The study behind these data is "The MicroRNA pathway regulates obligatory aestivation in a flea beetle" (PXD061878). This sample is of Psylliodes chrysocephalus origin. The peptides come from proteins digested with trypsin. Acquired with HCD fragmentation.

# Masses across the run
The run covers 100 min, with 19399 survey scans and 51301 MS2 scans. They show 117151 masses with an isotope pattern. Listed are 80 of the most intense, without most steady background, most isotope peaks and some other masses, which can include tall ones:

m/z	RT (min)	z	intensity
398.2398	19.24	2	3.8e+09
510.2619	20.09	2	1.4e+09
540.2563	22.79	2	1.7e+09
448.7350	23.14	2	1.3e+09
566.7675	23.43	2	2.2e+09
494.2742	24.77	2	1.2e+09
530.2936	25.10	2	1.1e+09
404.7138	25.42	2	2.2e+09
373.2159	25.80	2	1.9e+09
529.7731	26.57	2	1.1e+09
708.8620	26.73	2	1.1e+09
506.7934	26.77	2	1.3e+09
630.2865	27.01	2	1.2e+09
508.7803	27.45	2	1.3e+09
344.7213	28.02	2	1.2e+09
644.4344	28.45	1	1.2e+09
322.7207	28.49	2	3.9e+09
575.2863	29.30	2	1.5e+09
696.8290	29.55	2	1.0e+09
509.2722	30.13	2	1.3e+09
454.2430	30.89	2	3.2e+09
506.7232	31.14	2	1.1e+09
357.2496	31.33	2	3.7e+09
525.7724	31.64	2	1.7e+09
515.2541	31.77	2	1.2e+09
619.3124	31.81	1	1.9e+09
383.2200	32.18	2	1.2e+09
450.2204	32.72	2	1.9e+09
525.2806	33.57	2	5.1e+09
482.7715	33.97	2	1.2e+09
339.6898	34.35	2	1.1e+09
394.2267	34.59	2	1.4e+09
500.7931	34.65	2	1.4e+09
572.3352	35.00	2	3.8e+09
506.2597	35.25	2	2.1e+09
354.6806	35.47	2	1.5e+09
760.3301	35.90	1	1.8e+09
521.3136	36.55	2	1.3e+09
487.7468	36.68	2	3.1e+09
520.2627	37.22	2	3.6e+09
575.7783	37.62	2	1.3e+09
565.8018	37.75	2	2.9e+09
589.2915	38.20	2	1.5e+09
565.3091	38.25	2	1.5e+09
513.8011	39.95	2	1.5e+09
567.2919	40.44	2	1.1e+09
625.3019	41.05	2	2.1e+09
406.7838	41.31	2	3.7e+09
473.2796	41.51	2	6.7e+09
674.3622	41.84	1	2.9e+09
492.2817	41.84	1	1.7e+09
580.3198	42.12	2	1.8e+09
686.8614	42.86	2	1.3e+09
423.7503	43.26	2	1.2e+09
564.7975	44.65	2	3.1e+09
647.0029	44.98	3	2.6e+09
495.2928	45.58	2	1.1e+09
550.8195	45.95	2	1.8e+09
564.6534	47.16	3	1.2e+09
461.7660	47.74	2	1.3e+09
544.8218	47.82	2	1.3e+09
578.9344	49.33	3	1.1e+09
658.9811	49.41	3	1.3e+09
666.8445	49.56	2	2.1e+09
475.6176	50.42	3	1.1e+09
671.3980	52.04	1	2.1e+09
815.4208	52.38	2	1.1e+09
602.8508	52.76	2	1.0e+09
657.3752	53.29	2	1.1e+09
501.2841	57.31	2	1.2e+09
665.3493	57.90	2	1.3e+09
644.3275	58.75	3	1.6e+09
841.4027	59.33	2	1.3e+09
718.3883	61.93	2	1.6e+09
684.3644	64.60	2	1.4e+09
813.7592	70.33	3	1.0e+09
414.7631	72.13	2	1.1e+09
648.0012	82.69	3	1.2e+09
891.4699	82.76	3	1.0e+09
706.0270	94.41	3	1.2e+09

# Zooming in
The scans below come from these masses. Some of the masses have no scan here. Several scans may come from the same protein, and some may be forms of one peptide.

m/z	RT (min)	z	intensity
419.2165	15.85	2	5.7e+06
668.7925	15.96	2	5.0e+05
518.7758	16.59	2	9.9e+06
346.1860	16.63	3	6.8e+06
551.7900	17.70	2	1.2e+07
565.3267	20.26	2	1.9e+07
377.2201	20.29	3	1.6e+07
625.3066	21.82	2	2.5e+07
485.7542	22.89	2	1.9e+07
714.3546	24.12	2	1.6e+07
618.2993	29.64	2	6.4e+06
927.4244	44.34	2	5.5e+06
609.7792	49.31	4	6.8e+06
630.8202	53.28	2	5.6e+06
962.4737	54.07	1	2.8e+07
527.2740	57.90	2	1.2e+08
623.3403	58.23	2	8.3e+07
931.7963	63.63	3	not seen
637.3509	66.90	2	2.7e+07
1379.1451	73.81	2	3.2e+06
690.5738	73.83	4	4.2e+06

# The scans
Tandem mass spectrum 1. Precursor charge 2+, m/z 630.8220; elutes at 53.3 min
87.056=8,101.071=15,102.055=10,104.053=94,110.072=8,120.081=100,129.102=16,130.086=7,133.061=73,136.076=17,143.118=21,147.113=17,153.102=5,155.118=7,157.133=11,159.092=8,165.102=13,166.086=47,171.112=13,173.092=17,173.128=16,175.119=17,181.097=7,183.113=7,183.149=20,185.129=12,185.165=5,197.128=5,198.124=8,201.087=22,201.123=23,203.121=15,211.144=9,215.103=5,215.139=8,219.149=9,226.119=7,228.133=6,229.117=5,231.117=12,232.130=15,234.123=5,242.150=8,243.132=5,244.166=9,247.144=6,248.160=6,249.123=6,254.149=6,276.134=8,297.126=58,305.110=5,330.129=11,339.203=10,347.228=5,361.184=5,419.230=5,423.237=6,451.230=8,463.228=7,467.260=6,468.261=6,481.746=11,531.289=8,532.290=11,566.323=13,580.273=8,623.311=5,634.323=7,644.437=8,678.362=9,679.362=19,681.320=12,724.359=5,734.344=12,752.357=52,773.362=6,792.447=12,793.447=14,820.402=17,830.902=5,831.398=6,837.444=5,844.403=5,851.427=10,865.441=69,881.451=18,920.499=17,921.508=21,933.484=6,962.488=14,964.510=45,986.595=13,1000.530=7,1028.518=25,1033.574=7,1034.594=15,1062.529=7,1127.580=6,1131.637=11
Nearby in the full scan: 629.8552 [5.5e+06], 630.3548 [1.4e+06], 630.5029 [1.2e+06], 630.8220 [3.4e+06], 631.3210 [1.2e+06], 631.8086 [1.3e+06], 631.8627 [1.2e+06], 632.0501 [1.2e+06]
Best candidate: IAEHETALVMF (confident, 99%)
Source protein: Protein disulfide-isomerase (PSYICH_LOCUS4166, A0A9P0CMB4)
What each peak is: 102.055 (imm(E)); 104.053 (imm(M)); 110.072 (imm(H)); 120.081 (imm(F)); 157.133 (a2); 166.086 (y1); 185.129 (b2); 297.126 (y2); 423.237 (a4); 451.230 (b4); 580.273 (b5); 681.320 (b6); 724.359 (a7); 734.344 (b7-18); 752.357 (b7); 837.444 (a8); 865.441 (b8); 964.510 (b9)

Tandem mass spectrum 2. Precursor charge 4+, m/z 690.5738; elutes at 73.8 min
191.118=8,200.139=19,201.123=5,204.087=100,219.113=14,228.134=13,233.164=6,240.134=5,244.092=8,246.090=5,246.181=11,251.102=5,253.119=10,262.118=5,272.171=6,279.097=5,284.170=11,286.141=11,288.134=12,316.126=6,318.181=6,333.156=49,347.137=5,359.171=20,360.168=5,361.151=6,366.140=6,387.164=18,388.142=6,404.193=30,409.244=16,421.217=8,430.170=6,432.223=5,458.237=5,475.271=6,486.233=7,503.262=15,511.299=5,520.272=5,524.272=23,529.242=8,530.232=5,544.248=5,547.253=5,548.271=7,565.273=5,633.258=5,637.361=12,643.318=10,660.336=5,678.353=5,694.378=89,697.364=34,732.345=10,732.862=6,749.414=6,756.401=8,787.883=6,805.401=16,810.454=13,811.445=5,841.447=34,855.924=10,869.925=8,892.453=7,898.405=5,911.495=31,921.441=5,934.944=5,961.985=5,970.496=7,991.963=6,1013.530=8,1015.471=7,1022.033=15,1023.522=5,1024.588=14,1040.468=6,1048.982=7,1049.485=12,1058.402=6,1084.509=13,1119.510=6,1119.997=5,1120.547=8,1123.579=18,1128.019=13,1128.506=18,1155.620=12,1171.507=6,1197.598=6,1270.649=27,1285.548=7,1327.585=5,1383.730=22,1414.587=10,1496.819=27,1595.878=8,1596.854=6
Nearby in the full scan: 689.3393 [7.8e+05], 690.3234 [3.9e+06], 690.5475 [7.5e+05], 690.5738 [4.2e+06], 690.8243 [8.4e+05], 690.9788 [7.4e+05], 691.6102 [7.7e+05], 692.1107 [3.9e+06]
Best candidate: ANFAVSANDEFQHELNEFGLDYVK selected as M+2 (leaning, 80%) / ANFAVSAN(deam)DEFQHELNEFGLDYVK selected as M+1 (doubtful, 15%)
Deamidation and a 13C precursor both add about 1 Da.
Source protein: Protein disulfide-isomerase (PSYICH_LOCUS4166, A0A9P0CMB4)
What each peak is under the best match: 246.181 (y2); 286.141 (internal-GLD); 316.126 (b3-17); 318.181 (internal-FAV); 333.156 (b3); 387.164 (b4-17); 404.193 (b4); 409.244 (y3); 432.223 (internal-NFAV); 475.271 (a5); 486.233 (b5-17); 503.262 (b5); 524.272 (y4); 637.361 (y5); 643.318 (b7-18); 694.378 (y6); 787.883 (y13-17^2); 841.447 (y7); 869.925 (y14^2); 970.496 (y8); 991.963 (y16^2); 1040.468 (y17-17^2); 1048.982 (y17^2); 1049.485 (y17^2 iso1); 1084.509 (y18^2); 1119.510 (y19-17^2); 1128.019 (y19^2)

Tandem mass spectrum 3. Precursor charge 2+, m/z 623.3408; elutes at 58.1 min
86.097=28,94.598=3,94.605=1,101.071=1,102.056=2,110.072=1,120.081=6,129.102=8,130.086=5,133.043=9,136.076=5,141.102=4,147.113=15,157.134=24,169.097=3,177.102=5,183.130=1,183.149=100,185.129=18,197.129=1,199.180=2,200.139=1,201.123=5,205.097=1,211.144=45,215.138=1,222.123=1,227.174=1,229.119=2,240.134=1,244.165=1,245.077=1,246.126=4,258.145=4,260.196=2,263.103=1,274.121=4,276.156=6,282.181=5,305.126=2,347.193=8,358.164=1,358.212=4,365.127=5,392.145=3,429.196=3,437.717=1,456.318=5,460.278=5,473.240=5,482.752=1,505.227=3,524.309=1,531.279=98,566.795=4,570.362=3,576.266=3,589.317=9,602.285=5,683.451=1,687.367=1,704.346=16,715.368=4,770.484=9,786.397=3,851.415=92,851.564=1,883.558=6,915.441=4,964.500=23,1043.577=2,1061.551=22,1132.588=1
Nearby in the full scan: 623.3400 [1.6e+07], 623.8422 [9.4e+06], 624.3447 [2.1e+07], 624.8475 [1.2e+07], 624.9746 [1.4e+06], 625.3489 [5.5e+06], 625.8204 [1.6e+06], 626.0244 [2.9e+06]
Best candidate: LAPIFDELAEK (confident, 99%)
Source protein: Protein disulfide-isomerase (PSYICH_LOCUS4166, A0A9P0CMB4)
What each peak is: 86.097 (imm(L/I)); 102.056 (imm(E)); 120.081 (imm(F)); 129.102 (y1-18); 130.086 (y1-17); 141.102 (internal-AP-28); 147.113 (y1); 157.134 (a2); 169.097 (internal-AP); 183.149 (internal-PI-28); 185.129 (b2); 211.144 (internal-PI); 245.077 (internal-DE); 258.145 (y2-18); 263.103 (internal-FD); 276.156 (y2); 282.181 (b3); 347.193 (y3); 358.164 (internal-DEL); 358.212 (internal-PIF); 392.145 (internal-FDE); 429.196 (internal-DELA); 460.278 (y4); 473.240 (internal-PIFD); 482.752 (y8^2); 505.227 (internal-IFDE); 531.279 (y9^2); 566.795 (y10^2); 589.317 (y5); 602.285 (internal-PIFDE); 704.346 (y6); 715.368 (internal-PIFDEL); 786.397 (b7); 851.415 (y7); 964.500 (y8); 1061.551 (y9); 1132.588 (y10)

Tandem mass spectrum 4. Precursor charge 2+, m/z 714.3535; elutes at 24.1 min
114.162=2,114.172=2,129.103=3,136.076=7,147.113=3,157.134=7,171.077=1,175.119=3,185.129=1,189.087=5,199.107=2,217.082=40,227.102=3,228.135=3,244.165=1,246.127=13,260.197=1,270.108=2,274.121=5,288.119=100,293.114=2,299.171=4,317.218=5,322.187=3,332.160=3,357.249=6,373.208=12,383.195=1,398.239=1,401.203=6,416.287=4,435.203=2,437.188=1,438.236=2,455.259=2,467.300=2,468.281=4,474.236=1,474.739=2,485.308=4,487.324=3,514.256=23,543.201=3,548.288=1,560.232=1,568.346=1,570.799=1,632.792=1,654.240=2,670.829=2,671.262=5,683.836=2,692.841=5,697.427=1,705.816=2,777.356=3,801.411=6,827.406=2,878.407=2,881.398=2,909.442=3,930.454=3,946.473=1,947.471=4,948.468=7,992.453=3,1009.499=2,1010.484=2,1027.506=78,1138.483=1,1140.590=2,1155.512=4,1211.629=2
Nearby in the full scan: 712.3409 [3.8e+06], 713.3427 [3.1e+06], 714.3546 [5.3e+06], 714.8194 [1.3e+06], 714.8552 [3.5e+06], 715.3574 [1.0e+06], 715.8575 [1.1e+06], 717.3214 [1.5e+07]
Best candidate: SEAIPESNDQPLK (confident, 99%)
Source protein: Protein disulfide-isomerase (PSYICH_LOCUS4166, A0A9P0CMB4)
What each peak is: 129.103 (y1-18); 147.113 (y1); 157.134 (internal-AI-28); 185.129 (internal-AI); 189.087 (a2); 199.107 (internal-PE-28); 217.082 (b2); 227.102 (internal-PE); 260.197 (y2); 270.108 (b3-18); 288.119 (b3); 357.249 (y3); 373.208 (a4); 383.195 (b4-18); 401.203 (b4); 467.300 (y4-18); 468.281 (y4-17); 485.308 (y4); 514.256 (y9^2); 543.201 (internal-PESND); 570.799 (y10^2); 671.262 (internal-PESNDQ); 801.411 (y7); 930.454 (y8); 1009.499 (y9-18); 1010.484 (y9-17); 1027.506 (y9); 1140.590 (y10); 1211.629 (y11)

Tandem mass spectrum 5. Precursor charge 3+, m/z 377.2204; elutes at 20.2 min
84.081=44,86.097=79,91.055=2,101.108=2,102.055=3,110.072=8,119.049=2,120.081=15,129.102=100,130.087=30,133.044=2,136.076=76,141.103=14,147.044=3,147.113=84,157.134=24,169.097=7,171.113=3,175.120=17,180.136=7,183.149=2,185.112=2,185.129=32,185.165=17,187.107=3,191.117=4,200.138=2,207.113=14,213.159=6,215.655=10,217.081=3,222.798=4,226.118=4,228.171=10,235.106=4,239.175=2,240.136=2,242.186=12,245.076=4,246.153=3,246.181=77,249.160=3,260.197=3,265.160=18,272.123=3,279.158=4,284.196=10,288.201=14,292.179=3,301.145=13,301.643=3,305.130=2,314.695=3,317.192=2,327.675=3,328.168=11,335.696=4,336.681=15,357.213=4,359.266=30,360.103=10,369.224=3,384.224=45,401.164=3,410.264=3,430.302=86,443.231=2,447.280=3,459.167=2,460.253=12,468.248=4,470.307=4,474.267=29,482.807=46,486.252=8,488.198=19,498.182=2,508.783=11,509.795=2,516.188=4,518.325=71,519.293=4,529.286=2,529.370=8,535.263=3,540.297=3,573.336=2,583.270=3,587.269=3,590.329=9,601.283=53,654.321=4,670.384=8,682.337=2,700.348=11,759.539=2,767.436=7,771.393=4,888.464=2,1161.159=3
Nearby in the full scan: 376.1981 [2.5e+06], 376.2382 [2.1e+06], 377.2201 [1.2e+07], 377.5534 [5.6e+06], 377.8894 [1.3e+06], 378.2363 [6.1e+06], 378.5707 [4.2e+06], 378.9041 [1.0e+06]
Best candidate: LKDEDVAIVK (confident, 99%)
Source protein: Protein disulfide-isomerase (PSYICH_LOCUS4166, A0A9P0CMB4)
What each peak is: 84.081 (imm(K-17)); 86.097 (imm(L/I)); 101.108 (imm(K)); 102.055 (imm(E)); 129.102 (y1-18); 130.087 (y1-17); 147.113 (y1); 180.136 (y3^2); 215.655 (y4^2); 228.171 (y2-18); 242.186 (b2); 246.181 (y2); 284.196 (internal-VAI); 301.145 (b5^2); 357.213 (b3); 359.266 (y3); 360.103 (internal-DED); 430.302 (y4); 468.248 (b4-18); 486.252 (b4); 488.198 (internal-KDED); 508.783 (y9^2); 529.370 (y5); 583.270 (b5-18); 601.283 (b5); 682.337 (b6-18); 700.348 (b6); 771.393 (b7); 888.464 (y8)

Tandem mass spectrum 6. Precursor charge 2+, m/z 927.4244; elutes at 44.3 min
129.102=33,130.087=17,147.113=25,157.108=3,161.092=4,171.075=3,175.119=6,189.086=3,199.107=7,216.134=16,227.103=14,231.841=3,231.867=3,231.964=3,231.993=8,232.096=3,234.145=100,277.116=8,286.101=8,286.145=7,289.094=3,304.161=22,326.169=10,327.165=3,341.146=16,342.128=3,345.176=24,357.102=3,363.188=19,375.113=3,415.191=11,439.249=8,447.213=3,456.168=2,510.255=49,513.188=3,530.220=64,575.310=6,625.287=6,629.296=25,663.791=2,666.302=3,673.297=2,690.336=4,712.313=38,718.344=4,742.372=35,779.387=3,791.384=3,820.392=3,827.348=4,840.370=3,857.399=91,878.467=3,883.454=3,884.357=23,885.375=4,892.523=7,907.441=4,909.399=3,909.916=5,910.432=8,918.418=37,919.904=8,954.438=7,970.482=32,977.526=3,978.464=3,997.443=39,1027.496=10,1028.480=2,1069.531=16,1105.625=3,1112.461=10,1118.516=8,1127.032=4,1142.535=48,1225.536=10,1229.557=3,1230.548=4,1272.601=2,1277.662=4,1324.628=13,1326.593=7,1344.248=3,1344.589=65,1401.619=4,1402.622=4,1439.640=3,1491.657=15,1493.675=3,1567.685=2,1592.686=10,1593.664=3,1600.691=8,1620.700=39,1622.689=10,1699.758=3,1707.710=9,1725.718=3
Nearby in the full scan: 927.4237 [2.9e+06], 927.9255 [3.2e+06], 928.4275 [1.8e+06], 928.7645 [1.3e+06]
Best candidate: REEDVLDLGDSDFESK (confident, 99%)
Source protein: Protein disulfide-isomerase (PSYICH_LOCUS4166, A0A9P0CMB4)
What each peak is: 129.102 (y1-18); 130.087 (y1-17); 147.113 (y1); 216.134 (y2-18); 234.145 (y2); 277.116 (internal-FE); 345.176 (y3-18); 363.188 (y3); 375.113 (internal-GDSD); 415.191 (b3); 510.255 (y4); 513.188 (b4-17); 530.220 (b4); 625.287 (y5); 629.296 (b5); 663.791 (b12-18^2); 712.313 (y6); 742.372 (b6); 827.348 (y7); 840.370 (b7-17); 857.399 (b7); 884.357 (y8); 918.418 (parent-18^2); 970.482 (b8); 997.443 (y9); 1027.496 (b9); 1112.461 (y10); 1142.535 (b10); 1225.536 (y11); 1229.557 (b11); 1324.628 (y12); 1326.593 (b12-18); 1344.589 (b12); 1439.640 (y13); 1491.657 (b13); 1620.700 (b14); 1707.710 (b15)

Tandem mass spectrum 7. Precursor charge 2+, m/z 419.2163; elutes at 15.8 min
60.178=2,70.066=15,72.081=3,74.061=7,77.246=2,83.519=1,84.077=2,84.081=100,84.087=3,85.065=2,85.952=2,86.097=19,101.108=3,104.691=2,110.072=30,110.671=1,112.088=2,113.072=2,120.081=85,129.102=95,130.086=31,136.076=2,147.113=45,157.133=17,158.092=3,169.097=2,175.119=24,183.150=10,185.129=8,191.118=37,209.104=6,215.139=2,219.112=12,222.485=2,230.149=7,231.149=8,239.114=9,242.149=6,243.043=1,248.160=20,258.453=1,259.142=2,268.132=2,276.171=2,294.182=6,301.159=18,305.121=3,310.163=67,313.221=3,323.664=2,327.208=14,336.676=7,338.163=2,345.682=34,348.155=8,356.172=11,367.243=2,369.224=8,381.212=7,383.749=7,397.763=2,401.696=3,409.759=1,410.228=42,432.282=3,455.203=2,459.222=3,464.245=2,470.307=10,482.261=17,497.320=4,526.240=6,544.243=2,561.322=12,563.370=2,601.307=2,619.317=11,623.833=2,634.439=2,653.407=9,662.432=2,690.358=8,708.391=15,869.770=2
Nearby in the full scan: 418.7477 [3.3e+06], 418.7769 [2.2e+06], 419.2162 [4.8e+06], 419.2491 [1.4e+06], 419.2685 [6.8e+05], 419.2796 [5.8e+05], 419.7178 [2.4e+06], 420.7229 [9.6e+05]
Best candidate: FAHTSFK (confident, 99%)
Source protein: Protein disulfide-isomerase (PSYICH_LOCUS4166, A0A9P0CMB4)
What each peak is: 74.061 (imm(T)); 84.081 (imm(K-17)); 101.108 (imm(K)); 110.072 (imm(H)); 120.081 (imm(F)); 129.102 (y1-18); 130.086 (y1-17); 147.113 (y1); 191.118 (a2); 209.104 (internal-AH); 219.112 (b2); 239.114 (internal-HT); 276.171 (y2-18); 294.182 (y2); 301.159 (y5-18^2); 310.163 (y5^2); 336.676 (y6-18^2); 338.163 (b3-18); 345.682 (y6^2); 356.172 (b3); 381.212 (y3); 464.245 (y4-18); 482.261 (y4); 526.240 (b5-18); 601.307 (y5-18); 619.317 (y5); 690.358 (y6)

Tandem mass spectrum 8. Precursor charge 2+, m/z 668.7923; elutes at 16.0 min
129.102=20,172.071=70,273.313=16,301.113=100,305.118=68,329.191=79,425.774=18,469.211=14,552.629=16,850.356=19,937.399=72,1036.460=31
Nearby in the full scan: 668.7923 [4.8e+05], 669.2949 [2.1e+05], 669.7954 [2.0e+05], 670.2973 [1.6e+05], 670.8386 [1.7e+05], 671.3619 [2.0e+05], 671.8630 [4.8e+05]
Best candidate: NGEVSQDYN(deam)GPR (fairly confident, 90%)
Source protein: Protein disulfide-isomerase (PSYICH_LOCUS4166, A0A9P0CMB4)
What each peak is: 172.071 (b2); 301.113 (b3); 329.191 (y3); 850.356 (y7); 937.399 (y8); 1036.460 (y9)

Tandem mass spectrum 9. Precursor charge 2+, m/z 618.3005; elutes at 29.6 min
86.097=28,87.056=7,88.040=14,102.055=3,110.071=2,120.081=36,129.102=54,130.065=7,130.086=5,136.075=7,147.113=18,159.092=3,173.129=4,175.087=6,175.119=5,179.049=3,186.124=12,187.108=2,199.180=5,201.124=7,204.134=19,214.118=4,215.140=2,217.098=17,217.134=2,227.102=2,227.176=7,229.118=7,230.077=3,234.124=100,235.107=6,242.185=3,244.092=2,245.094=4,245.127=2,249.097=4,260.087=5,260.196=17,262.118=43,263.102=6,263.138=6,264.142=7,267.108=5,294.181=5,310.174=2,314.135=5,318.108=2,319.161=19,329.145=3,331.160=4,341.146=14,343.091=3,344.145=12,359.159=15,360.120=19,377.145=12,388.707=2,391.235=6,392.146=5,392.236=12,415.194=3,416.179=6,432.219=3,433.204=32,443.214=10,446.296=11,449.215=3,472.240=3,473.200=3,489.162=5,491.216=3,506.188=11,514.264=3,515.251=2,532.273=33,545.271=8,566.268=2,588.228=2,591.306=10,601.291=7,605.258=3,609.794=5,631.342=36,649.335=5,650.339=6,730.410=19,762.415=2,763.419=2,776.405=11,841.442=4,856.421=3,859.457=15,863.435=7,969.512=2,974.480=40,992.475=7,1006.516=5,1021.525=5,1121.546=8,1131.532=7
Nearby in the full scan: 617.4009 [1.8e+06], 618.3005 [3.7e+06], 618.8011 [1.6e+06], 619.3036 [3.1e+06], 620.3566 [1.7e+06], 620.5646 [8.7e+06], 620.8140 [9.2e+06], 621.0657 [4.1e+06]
Best candidate: NFDEVVVNN(deam)GK (confident, 99%)
Source protein: Protein disulfide-isomerase (PSYICH_LOCUS4166, A0A9P0CMB4)
What each peak is: 87.056 (a1); 88.040 (imm(D)); 102.055 (imm(E)); 120.081 (imm(F)); 129.102 (y1-18); 130.086 (y1-17); 147.113 (y1); 186.124 (y2-18); 187.108 (y2-17); 201.124 (internal-EV-28); 204.134 (y2); 214.118 (internal-VN); 229.118 (internal-EV); 230.077 (internal-NN(deam)); 234.124 (a2); 235.107 (internal-FD-28); 245.094 (b2-17); 262.118 (b2); 263.102 (internal-FD); 319.161 (y3); 329.145 (internal-VNN(deam)); 344.145 (internal-DEV); 360.120 (b3-17); 377.145 (b3); 392.146 (internal-FDE); 415.194 (y4-18); 416.179 (y4-17); 433.204 (y4); 443.214 (internal-DEVV); 489.162 (b4-17); 491.216 (internal-FDEV); 506.188 (b4); 515.251 (y5-17); 532.273 (y5); 588.228 (b5-17); 605.258 (b5); 631.342 (y6); 730.410 (y7); 841.442 (y8-18); 859.457 (y8); 974.480 (y9); 1121.546 (y10)

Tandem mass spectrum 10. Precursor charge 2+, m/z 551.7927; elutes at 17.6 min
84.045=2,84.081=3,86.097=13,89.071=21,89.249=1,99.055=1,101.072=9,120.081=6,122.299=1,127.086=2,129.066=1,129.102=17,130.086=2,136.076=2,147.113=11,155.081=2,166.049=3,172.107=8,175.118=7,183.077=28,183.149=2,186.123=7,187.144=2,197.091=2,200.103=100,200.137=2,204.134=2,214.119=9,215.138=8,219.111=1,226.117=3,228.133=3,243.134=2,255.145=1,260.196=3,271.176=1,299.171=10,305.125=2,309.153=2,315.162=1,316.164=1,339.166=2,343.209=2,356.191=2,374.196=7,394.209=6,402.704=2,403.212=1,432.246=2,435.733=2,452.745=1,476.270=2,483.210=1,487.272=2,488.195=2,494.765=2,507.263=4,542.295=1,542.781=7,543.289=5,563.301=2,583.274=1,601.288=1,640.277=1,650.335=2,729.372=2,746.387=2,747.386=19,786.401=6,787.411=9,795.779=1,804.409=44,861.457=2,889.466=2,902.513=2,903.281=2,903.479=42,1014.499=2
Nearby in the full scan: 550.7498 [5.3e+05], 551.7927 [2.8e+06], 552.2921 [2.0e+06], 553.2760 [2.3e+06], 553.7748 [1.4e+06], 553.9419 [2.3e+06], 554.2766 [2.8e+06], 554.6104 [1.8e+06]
Best candidate: AQVGPSSSELK (confident, 99%)
Source protein: Protein disulfide-isomerase (PSYICH_LOCUS4166, A0A9P0CMB4)
What each peak is: 84.045 (imm(E-18)); 84.081 (imm(K-17)); 86.097 (imm(L/I)); 101.072 (imm(Q)); 127.086 (internal-GP-28); 129.102 (y1-18); 130.086 (y1-17); 147.113 (y1); 155.081 (internal-GP); 172.107 (a2); 183.077 (b2-17); 200.103 (b2); 200.137 (internal-QV-28); 215.138 (internal-EL-28); 228.133 (internal-QV); 243.134 (internal-EL); 260.196 (y2); 271.176 (a3); 299.171 (b3); 339.166 (b4-17); 356.191 (b4); 374.196 (y7^2); 402.704 (y8^2); 476.270 (y4); 488.195 (internal-PSSSE); 507.263 (y10-18^2); 542.781 (parent-18^2); 563.301 (y5); 650.335 (y6); 729.372 (y7-18); 747.386 (y7); 786.401 (y8-18); 804.409 (y8); 903.479 (y9); 1014.499 (y10-17)

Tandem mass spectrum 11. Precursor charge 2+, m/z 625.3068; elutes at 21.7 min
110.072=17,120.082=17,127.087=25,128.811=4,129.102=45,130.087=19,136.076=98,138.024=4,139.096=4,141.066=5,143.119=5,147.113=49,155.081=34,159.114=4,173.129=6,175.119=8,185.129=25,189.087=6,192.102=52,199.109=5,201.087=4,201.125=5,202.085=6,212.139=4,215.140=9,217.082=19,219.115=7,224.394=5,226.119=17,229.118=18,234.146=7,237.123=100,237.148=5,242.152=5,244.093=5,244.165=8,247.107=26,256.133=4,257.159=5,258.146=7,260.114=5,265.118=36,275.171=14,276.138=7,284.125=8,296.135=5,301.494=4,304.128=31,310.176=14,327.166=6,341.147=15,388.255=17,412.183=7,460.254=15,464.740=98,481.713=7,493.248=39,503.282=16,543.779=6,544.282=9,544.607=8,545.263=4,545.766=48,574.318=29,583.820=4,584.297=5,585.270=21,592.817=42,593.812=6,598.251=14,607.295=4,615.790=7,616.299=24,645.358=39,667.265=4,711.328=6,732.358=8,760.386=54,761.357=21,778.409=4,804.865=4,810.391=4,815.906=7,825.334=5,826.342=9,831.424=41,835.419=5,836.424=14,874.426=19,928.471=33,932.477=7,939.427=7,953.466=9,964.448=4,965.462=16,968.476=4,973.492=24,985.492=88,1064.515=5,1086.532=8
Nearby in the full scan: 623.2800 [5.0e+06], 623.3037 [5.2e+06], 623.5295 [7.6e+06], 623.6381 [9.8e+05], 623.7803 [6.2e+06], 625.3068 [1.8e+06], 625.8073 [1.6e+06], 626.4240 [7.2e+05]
Best candidate: YTGPADAADIQK (confident, 99%)
Source protein: Protein disulfide-isomerase (PSYICH_LOCUS4166, A0A9P0CMB4)
What each peak is: 127.087 (internal-GP-28); 129.102 (y1-18); 130.087 (y1-17); 136.076 (imm(Y)); 147.113 (y1); 155.081 (internal-GP); 201.125 (internal-DI-28); 226.119 (internal-GPA); 229.118 (internal-DI); 237.123 (a2); 242.152 (internal-IQ); 247.107 (b2-18); 257.159 (y2-18); 258.146 (y2-17); 265.118 (b2); 275.171 (y2); 284.125 (internal-PAD); 304.128 (b3-18); 327.166 (internal-TGPA); 341.147 (internal-GPAD); 388.255 (y3); 464.740 (y9^2); 493.248 (y10^2); 503.282 (y4); 543.779 (y11^2); 574.318 (y5); 616.299 (parent-18^2); 645.358 (y6); 760.386 (y7); 831.424 (y8); 928.471 (y9); 968.476 (y10-17); 985.492 (y10); 1086.532 (y11)

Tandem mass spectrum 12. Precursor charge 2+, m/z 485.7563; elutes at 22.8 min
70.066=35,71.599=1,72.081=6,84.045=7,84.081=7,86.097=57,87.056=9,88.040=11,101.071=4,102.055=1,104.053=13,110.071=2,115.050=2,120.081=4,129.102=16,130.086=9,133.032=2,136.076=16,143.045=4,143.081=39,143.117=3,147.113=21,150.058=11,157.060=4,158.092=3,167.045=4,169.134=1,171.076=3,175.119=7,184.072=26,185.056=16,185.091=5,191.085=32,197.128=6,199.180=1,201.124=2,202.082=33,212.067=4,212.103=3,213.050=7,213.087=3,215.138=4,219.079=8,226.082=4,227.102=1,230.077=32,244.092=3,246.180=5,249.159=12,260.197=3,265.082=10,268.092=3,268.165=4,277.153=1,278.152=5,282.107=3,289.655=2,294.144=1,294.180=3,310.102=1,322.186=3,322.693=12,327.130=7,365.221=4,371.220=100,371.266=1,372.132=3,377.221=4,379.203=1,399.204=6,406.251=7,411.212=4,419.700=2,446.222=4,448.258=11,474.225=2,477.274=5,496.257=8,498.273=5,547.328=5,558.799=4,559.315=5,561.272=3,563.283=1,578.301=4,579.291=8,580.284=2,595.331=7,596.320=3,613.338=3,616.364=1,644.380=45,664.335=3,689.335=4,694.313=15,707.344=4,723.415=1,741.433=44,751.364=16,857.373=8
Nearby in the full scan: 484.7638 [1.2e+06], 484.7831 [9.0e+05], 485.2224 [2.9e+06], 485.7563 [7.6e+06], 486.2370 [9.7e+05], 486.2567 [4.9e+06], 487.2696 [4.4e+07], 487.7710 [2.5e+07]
Best candidate: NDPPVAMVK (confident, 99%)
Source protein: Protein disulfide-isomerase (PSYICH_LOCUS4166, A0A9P0CMB4)
What each peak is: 70.066 (imm(P)); 72.081 (imm(V)); 84.081 (imm(K-17)); 87.056 (a1); 88.040 (imm(D)); 104.053 (imm(M)); 129.102 (y1-18); 130.086 (y1-17); 147.113 (y1); 169.134 (internal-PV-28); 185.091 (internal-DP-28); 197.128 (internal-PV); 202.082 (a2); 212.067 (b2-18); 213.050 (b2-17); 213.087 (internal-DP); 230.077 (b2); 246.180 (y2); 268.165 (internal-PVA); 294.180 (internal-PPV); 310.102 (b3-17); 322.693 (y6^2); 327.130 (b3); 365.221 (internal-PPVA); 371.220 (y7^2); 377.221 (y3); 399.204 (internal-PVAM); 448.258 (y4); 496.257 (internal-PPVAM); 498.273 (internal-PVAMV); 547.328 (y5); 595.331 (internal-PPVAMV); 644.380 (y6); 741.433 (y7)

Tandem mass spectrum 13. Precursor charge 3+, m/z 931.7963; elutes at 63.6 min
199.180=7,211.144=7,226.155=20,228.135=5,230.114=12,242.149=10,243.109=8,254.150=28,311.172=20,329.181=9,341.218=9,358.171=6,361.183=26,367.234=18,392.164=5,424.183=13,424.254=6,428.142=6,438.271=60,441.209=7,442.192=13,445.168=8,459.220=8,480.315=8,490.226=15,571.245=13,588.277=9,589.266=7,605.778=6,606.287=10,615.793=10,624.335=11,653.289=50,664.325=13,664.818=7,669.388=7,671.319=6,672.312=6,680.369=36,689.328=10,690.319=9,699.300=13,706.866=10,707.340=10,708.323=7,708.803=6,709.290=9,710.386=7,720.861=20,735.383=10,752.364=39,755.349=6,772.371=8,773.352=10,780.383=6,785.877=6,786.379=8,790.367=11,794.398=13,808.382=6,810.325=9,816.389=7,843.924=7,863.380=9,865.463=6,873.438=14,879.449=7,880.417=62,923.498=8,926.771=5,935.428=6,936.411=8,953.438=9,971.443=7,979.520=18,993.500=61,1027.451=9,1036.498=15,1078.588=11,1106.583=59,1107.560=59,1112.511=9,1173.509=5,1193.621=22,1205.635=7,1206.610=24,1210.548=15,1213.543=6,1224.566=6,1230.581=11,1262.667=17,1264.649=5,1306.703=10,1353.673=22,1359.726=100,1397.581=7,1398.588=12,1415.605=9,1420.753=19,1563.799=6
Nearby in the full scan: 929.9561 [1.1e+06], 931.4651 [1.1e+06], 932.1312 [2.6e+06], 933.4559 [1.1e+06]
Best candidate: KPDNKQEFENPLFVAYYSVDYVK (fairly confident, 90%)
Source protein: Protein disulfide-isomerase (PSYICH_LOCUS4166, A0A9P0CMB4)
What each peak is: 226.155 (b2); 615.793 (b10^2); 664.325 (b11^2); 720.861 (b12^2); 785.877 (b13-17^2); 786.379 (b13-17^2 iso1); 794.398 (b13^2); 843.924 (b14^2); 873.438 (y7); 879.449 (b15^2); 1036.498 (y8); 1206.610 (y10); 1213.543 (b10-17); 1230.581 (b10); 1353.673 (y11); 1563.799 (y13)

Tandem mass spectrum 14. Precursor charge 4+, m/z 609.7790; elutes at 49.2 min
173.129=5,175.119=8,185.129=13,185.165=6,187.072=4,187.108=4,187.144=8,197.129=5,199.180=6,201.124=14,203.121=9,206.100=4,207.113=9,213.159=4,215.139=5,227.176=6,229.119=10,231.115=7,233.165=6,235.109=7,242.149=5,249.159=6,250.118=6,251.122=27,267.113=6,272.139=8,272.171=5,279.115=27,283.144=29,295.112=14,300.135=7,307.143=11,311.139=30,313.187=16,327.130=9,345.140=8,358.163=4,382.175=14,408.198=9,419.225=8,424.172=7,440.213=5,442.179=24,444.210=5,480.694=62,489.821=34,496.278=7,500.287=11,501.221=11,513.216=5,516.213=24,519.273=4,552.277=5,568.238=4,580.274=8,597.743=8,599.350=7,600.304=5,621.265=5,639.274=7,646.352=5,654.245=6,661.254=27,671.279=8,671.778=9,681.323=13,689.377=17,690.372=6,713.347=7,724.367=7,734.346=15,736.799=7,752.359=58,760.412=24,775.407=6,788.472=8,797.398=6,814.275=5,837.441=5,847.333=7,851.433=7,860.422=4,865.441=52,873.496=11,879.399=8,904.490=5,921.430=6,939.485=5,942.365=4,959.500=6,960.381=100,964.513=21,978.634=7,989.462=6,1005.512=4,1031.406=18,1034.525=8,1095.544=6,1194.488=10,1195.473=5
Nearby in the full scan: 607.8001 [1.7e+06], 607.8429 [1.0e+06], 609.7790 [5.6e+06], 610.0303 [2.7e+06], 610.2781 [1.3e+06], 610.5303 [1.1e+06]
Compared with scan 1, this peptide measures about 1175.46 Da heavier. Recurring here: that scan's b2, b5, b6, b7, b8 and b9.
Best candidate: IAEHETALVMFYAP(ox)WC(cam)GHC(cam)K (leaning, 80%) / IAEHETALVMFYAPW(ox)C(cam)GHC(cam)K (doubtful, 20%)
Same sequence; the site is what is uncertain.
Source protein: Protein disulfide-isomerase (PSYICH_LOCUS4166, A0A9P0CMB4)
What each peak is under the best match: 185.129 (b2); 185.165 (internal-LV-28); 203.121 (internal-VM-28); 207.113 (internal-YA-28); 213.159 (internal-LV); 231.115 (internal-VM); 235.109 (internal-YA); 251.122 (internal-MF-28); 272.139 (internal-P(ox)W-28); 279.115 (internal-MF); 283.144 (internal-FY-28); 300.135 (internal-P(ox)W); 307.143 (y2); 311.139 (internal-FY); 382.175 (internal-FYA); 424.172 (y6^2); 442.179 (internal-MFY); 444.210 (y3); 480.694 (y7^2); 501.221 (y4); 513.216 (internal-MFYA); 516.213 (y8^2); 552.277 (a5); 580.274 (b5); 597.743 (y9^2); 654.245 (internal-P(ox)WC(cam)GH); 661.254 (y5); 671.279 (y10^2); 671.778 (y10^2 iso1); 681.323 (b6); 724.367 (a7); 734.346 (b7-18); 736.799 (y11^2); 752.359 (b7); 814.275 (internal-P(ox)WC(cam)GHC(cam)); 837.441 (a8); 847.333 (y6); 865.441 (b8); 960.381 (y7); 964.513 (b9); 1031.406 (y8); 1095.544 (b10); 1194.488 (y9)

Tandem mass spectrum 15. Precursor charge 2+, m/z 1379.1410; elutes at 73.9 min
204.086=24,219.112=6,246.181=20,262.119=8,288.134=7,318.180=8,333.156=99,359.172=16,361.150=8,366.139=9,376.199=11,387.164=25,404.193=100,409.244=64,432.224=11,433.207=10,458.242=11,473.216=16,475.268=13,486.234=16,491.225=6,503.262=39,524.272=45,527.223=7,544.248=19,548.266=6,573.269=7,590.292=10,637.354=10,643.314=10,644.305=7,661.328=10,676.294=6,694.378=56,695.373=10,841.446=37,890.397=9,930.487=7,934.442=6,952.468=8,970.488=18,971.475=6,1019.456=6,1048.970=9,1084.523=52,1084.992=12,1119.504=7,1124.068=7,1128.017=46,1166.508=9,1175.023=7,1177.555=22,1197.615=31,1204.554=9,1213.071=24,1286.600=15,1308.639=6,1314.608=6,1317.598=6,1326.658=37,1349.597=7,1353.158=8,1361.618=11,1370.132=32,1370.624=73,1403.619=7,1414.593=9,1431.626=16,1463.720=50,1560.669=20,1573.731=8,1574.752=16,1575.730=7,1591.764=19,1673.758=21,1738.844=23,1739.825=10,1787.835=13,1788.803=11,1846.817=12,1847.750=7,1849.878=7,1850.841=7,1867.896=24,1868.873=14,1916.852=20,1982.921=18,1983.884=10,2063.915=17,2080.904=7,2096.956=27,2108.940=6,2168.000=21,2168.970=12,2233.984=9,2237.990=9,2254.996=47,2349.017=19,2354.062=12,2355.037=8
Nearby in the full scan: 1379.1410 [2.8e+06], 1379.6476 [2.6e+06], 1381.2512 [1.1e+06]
Best candidate: ANFAVSANDEFQHELNEFGLDYVK (confident, 99%)
Source protein: Protein disulfide-isomerase (PSYICH_LOCUS4166, A0A9P0CMB4)
What each peak is: 219.112 (internal-FA); 246.181 (y2); 262.119 (internal-NF); 318.180 (internal-FAV); 333.156 (b3); 376.199 (a4); 387.164 (b4-17); 404.193 (b4); 409.244 (y3); 432.224 (internal-NFAV); 433.207 (internal-FGLD); 475.268 (a5); 486.234 (b5-17); 503.262 (b5); 524.272 (y4); 573.269 (b6-17); 590.292 (b6); 637.354 (y5); 643.314 (b7-18); 644.305 (b7-17); 661.328 (b7); 694.378 (y6); 841.446 (y7); 890.397 (b9); 934.442 (y15^2); 952.468 (y8-18); 970.488 (y8); 1019.456 (b10); 1048.970 (y17^2); 1084.523 (y9); 1119.504 (y19-17^2); 1128.017 (y19^2); 1166.508 (b11); 1175.023 (b21^2); 1177.555 (y20^2); 1197.615 (y10); 1204.554 (y21-17^2); 1213.071 (y21^2); 1286.600 (y22^2); 1308.639 (y11-18); 1326.658 (y11); 1370.132 (parent-18^2); 1370.624 (parent-17^2); 1414.593 (b13-17); 1431.626 (b13); 1463.720 (y12); 1560.669 (b14); 1574.752 (y13-17); 1591.764 (y13); 1673.758 (b15); 1738.844 (y14); 1849.878 (y15-18); 1850.841 (y15-17); 1867.896 (y15); 1916.852 (b17); 1982.921 (y16); 2063.915 (b18); 2096.956 (y17); 2168.000 (y18); 2233.984 (b20); 2237.990 (y19-17); 2254.996 (y19); 2349.017 (b21); 2354.062 (y20)

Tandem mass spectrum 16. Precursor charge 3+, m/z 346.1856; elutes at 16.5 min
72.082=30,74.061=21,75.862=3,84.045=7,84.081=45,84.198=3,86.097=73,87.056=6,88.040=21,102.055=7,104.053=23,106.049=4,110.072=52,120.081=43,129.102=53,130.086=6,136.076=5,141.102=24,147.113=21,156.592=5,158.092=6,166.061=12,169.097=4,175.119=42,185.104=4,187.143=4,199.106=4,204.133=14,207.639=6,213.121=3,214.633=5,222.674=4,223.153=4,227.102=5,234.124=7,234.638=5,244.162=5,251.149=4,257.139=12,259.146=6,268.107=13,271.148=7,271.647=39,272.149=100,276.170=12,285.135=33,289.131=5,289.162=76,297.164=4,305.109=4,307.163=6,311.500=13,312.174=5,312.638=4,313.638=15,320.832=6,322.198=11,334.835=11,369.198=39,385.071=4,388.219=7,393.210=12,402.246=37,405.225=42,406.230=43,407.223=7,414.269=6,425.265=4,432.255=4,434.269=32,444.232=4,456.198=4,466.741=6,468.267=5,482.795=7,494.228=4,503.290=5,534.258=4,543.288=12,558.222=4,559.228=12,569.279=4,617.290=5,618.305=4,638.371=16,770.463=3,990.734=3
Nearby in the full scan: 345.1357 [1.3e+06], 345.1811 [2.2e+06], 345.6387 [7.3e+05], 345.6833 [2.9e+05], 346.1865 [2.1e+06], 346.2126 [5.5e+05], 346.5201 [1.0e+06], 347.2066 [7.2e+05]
Best candidate: NFHGLVGHR (fairly confident, 95%)
Source protein: Protein disulfide-isomerase (PSYICH_LOCUS4166, A0A9P0CMB4)
What each peak is: 72.082 (imm(V)); 86.097 (imm(L/I)); 87.056 (a1); 110.072 (imm(H)); 120.081 (imm(F)); 156.592 (y2^2); 158.092 (y1-17); 175.119 (y1); 185.104 (y3^2); 234.124 (a2); 234.638 (y4^2); 259.146 (y7^3); 312.174 (y2); 369.198 (y3); 388.219 (y7^2); 456.198 (b4); 468.267 (y4); 569.279 (b5); 638.371 (y6)

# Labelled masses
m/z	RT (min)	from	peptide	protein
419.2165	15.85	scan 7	FAHTSFK	Protein disulfide-isomerase (A0A9P0CMB4)
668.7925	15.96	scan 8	NGEVSQDYN(deam)GPR	Protein disulfide-isomerase (A0A9P0CMB4)
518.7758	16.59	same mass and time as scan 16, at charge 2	NFHGLVGHR	Protein disulfide-isomerase (A0A9P0CMB4)
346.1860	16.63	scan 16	NFHGLVGHR	Protein disulfide-isomerase (A0A9P0CMB4)
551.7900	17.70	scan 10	AQVGPSSSELK	Protein disulfide-isomerase (A0A9P0CMB4)
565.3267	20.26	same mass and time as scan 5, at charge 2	LKDEDVAIVK	Protein disulfide-isomerase (A0A9P0CMB4)
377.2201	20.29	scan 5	LKDEDVAIVK	Protein disulfide-isomerase (A0A9P0CMB4)
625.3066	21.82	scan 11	YTGPADAADIQK	Protein disulfide-isomerase (A0A9P0CMB4)
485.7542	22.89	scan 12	NDPPVAMVK	Protein disulfide-isomerase (A0A9P0CMB4)
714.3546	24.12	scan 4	SEAIPESNDQPLK	Protein disulfide-isomerase (A0A9P0CMB4)
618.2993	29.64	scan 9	NFDEVVVNN(deam)GK	Protein disulfide-isomerase (A0A9P0CMB4)
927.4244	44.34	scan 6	REEDVLDLGDSDFESK	Protein disulfide-isomerase (A0A9P0CMB4)
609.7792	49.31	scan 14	IAEHETALVMFYAP(ox)WC(cam)GHC(cam)K (site uncertain)	Protein disulfide-isomerase (A0A9P0CMB4)
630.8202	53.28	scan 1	IAEHETALVMF	Protein disulfide-isomerase (A0A9P0CMB4)
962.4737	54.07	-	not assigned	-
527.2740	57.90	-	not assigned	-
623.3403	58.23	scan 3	LAPIFDELAEK	Protein disulfide-isomerase (A0A9P0CMB4)
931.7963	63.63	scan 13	KPDNKQEFENPLFVAYYSVDYVK	Protein disulfide-isomerase (A0A9P0CMB4)
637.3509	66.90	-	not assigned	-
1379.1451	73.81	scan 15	ANFAVSANDEFQHELNEFGLDYVK	Protein disulfide-isomerase (A0A9P0CMB4)
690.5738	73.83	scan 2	ANFAVSANDEFQHELNEFGLDYVK selected as M+2 (uncertain)	Protein disulfide-isomerase (A0A9P0CMB4)

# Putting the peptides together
- Scans 1, 2, 3, 4, 5, 6, 7, 8, 9, 10, 11, 12, 13, 14, 15 and 16: 15 peptides of Protein disulfide-isomerase (PSYICH_LOCUS4166, A0A9P0CMB4). These scans cover residues 19-54, 70-78, 105-116, 127-137, 181-187, 218-229, 234-265, 288-311, 355-367, 373-383 and 400-420 of its 491 residues.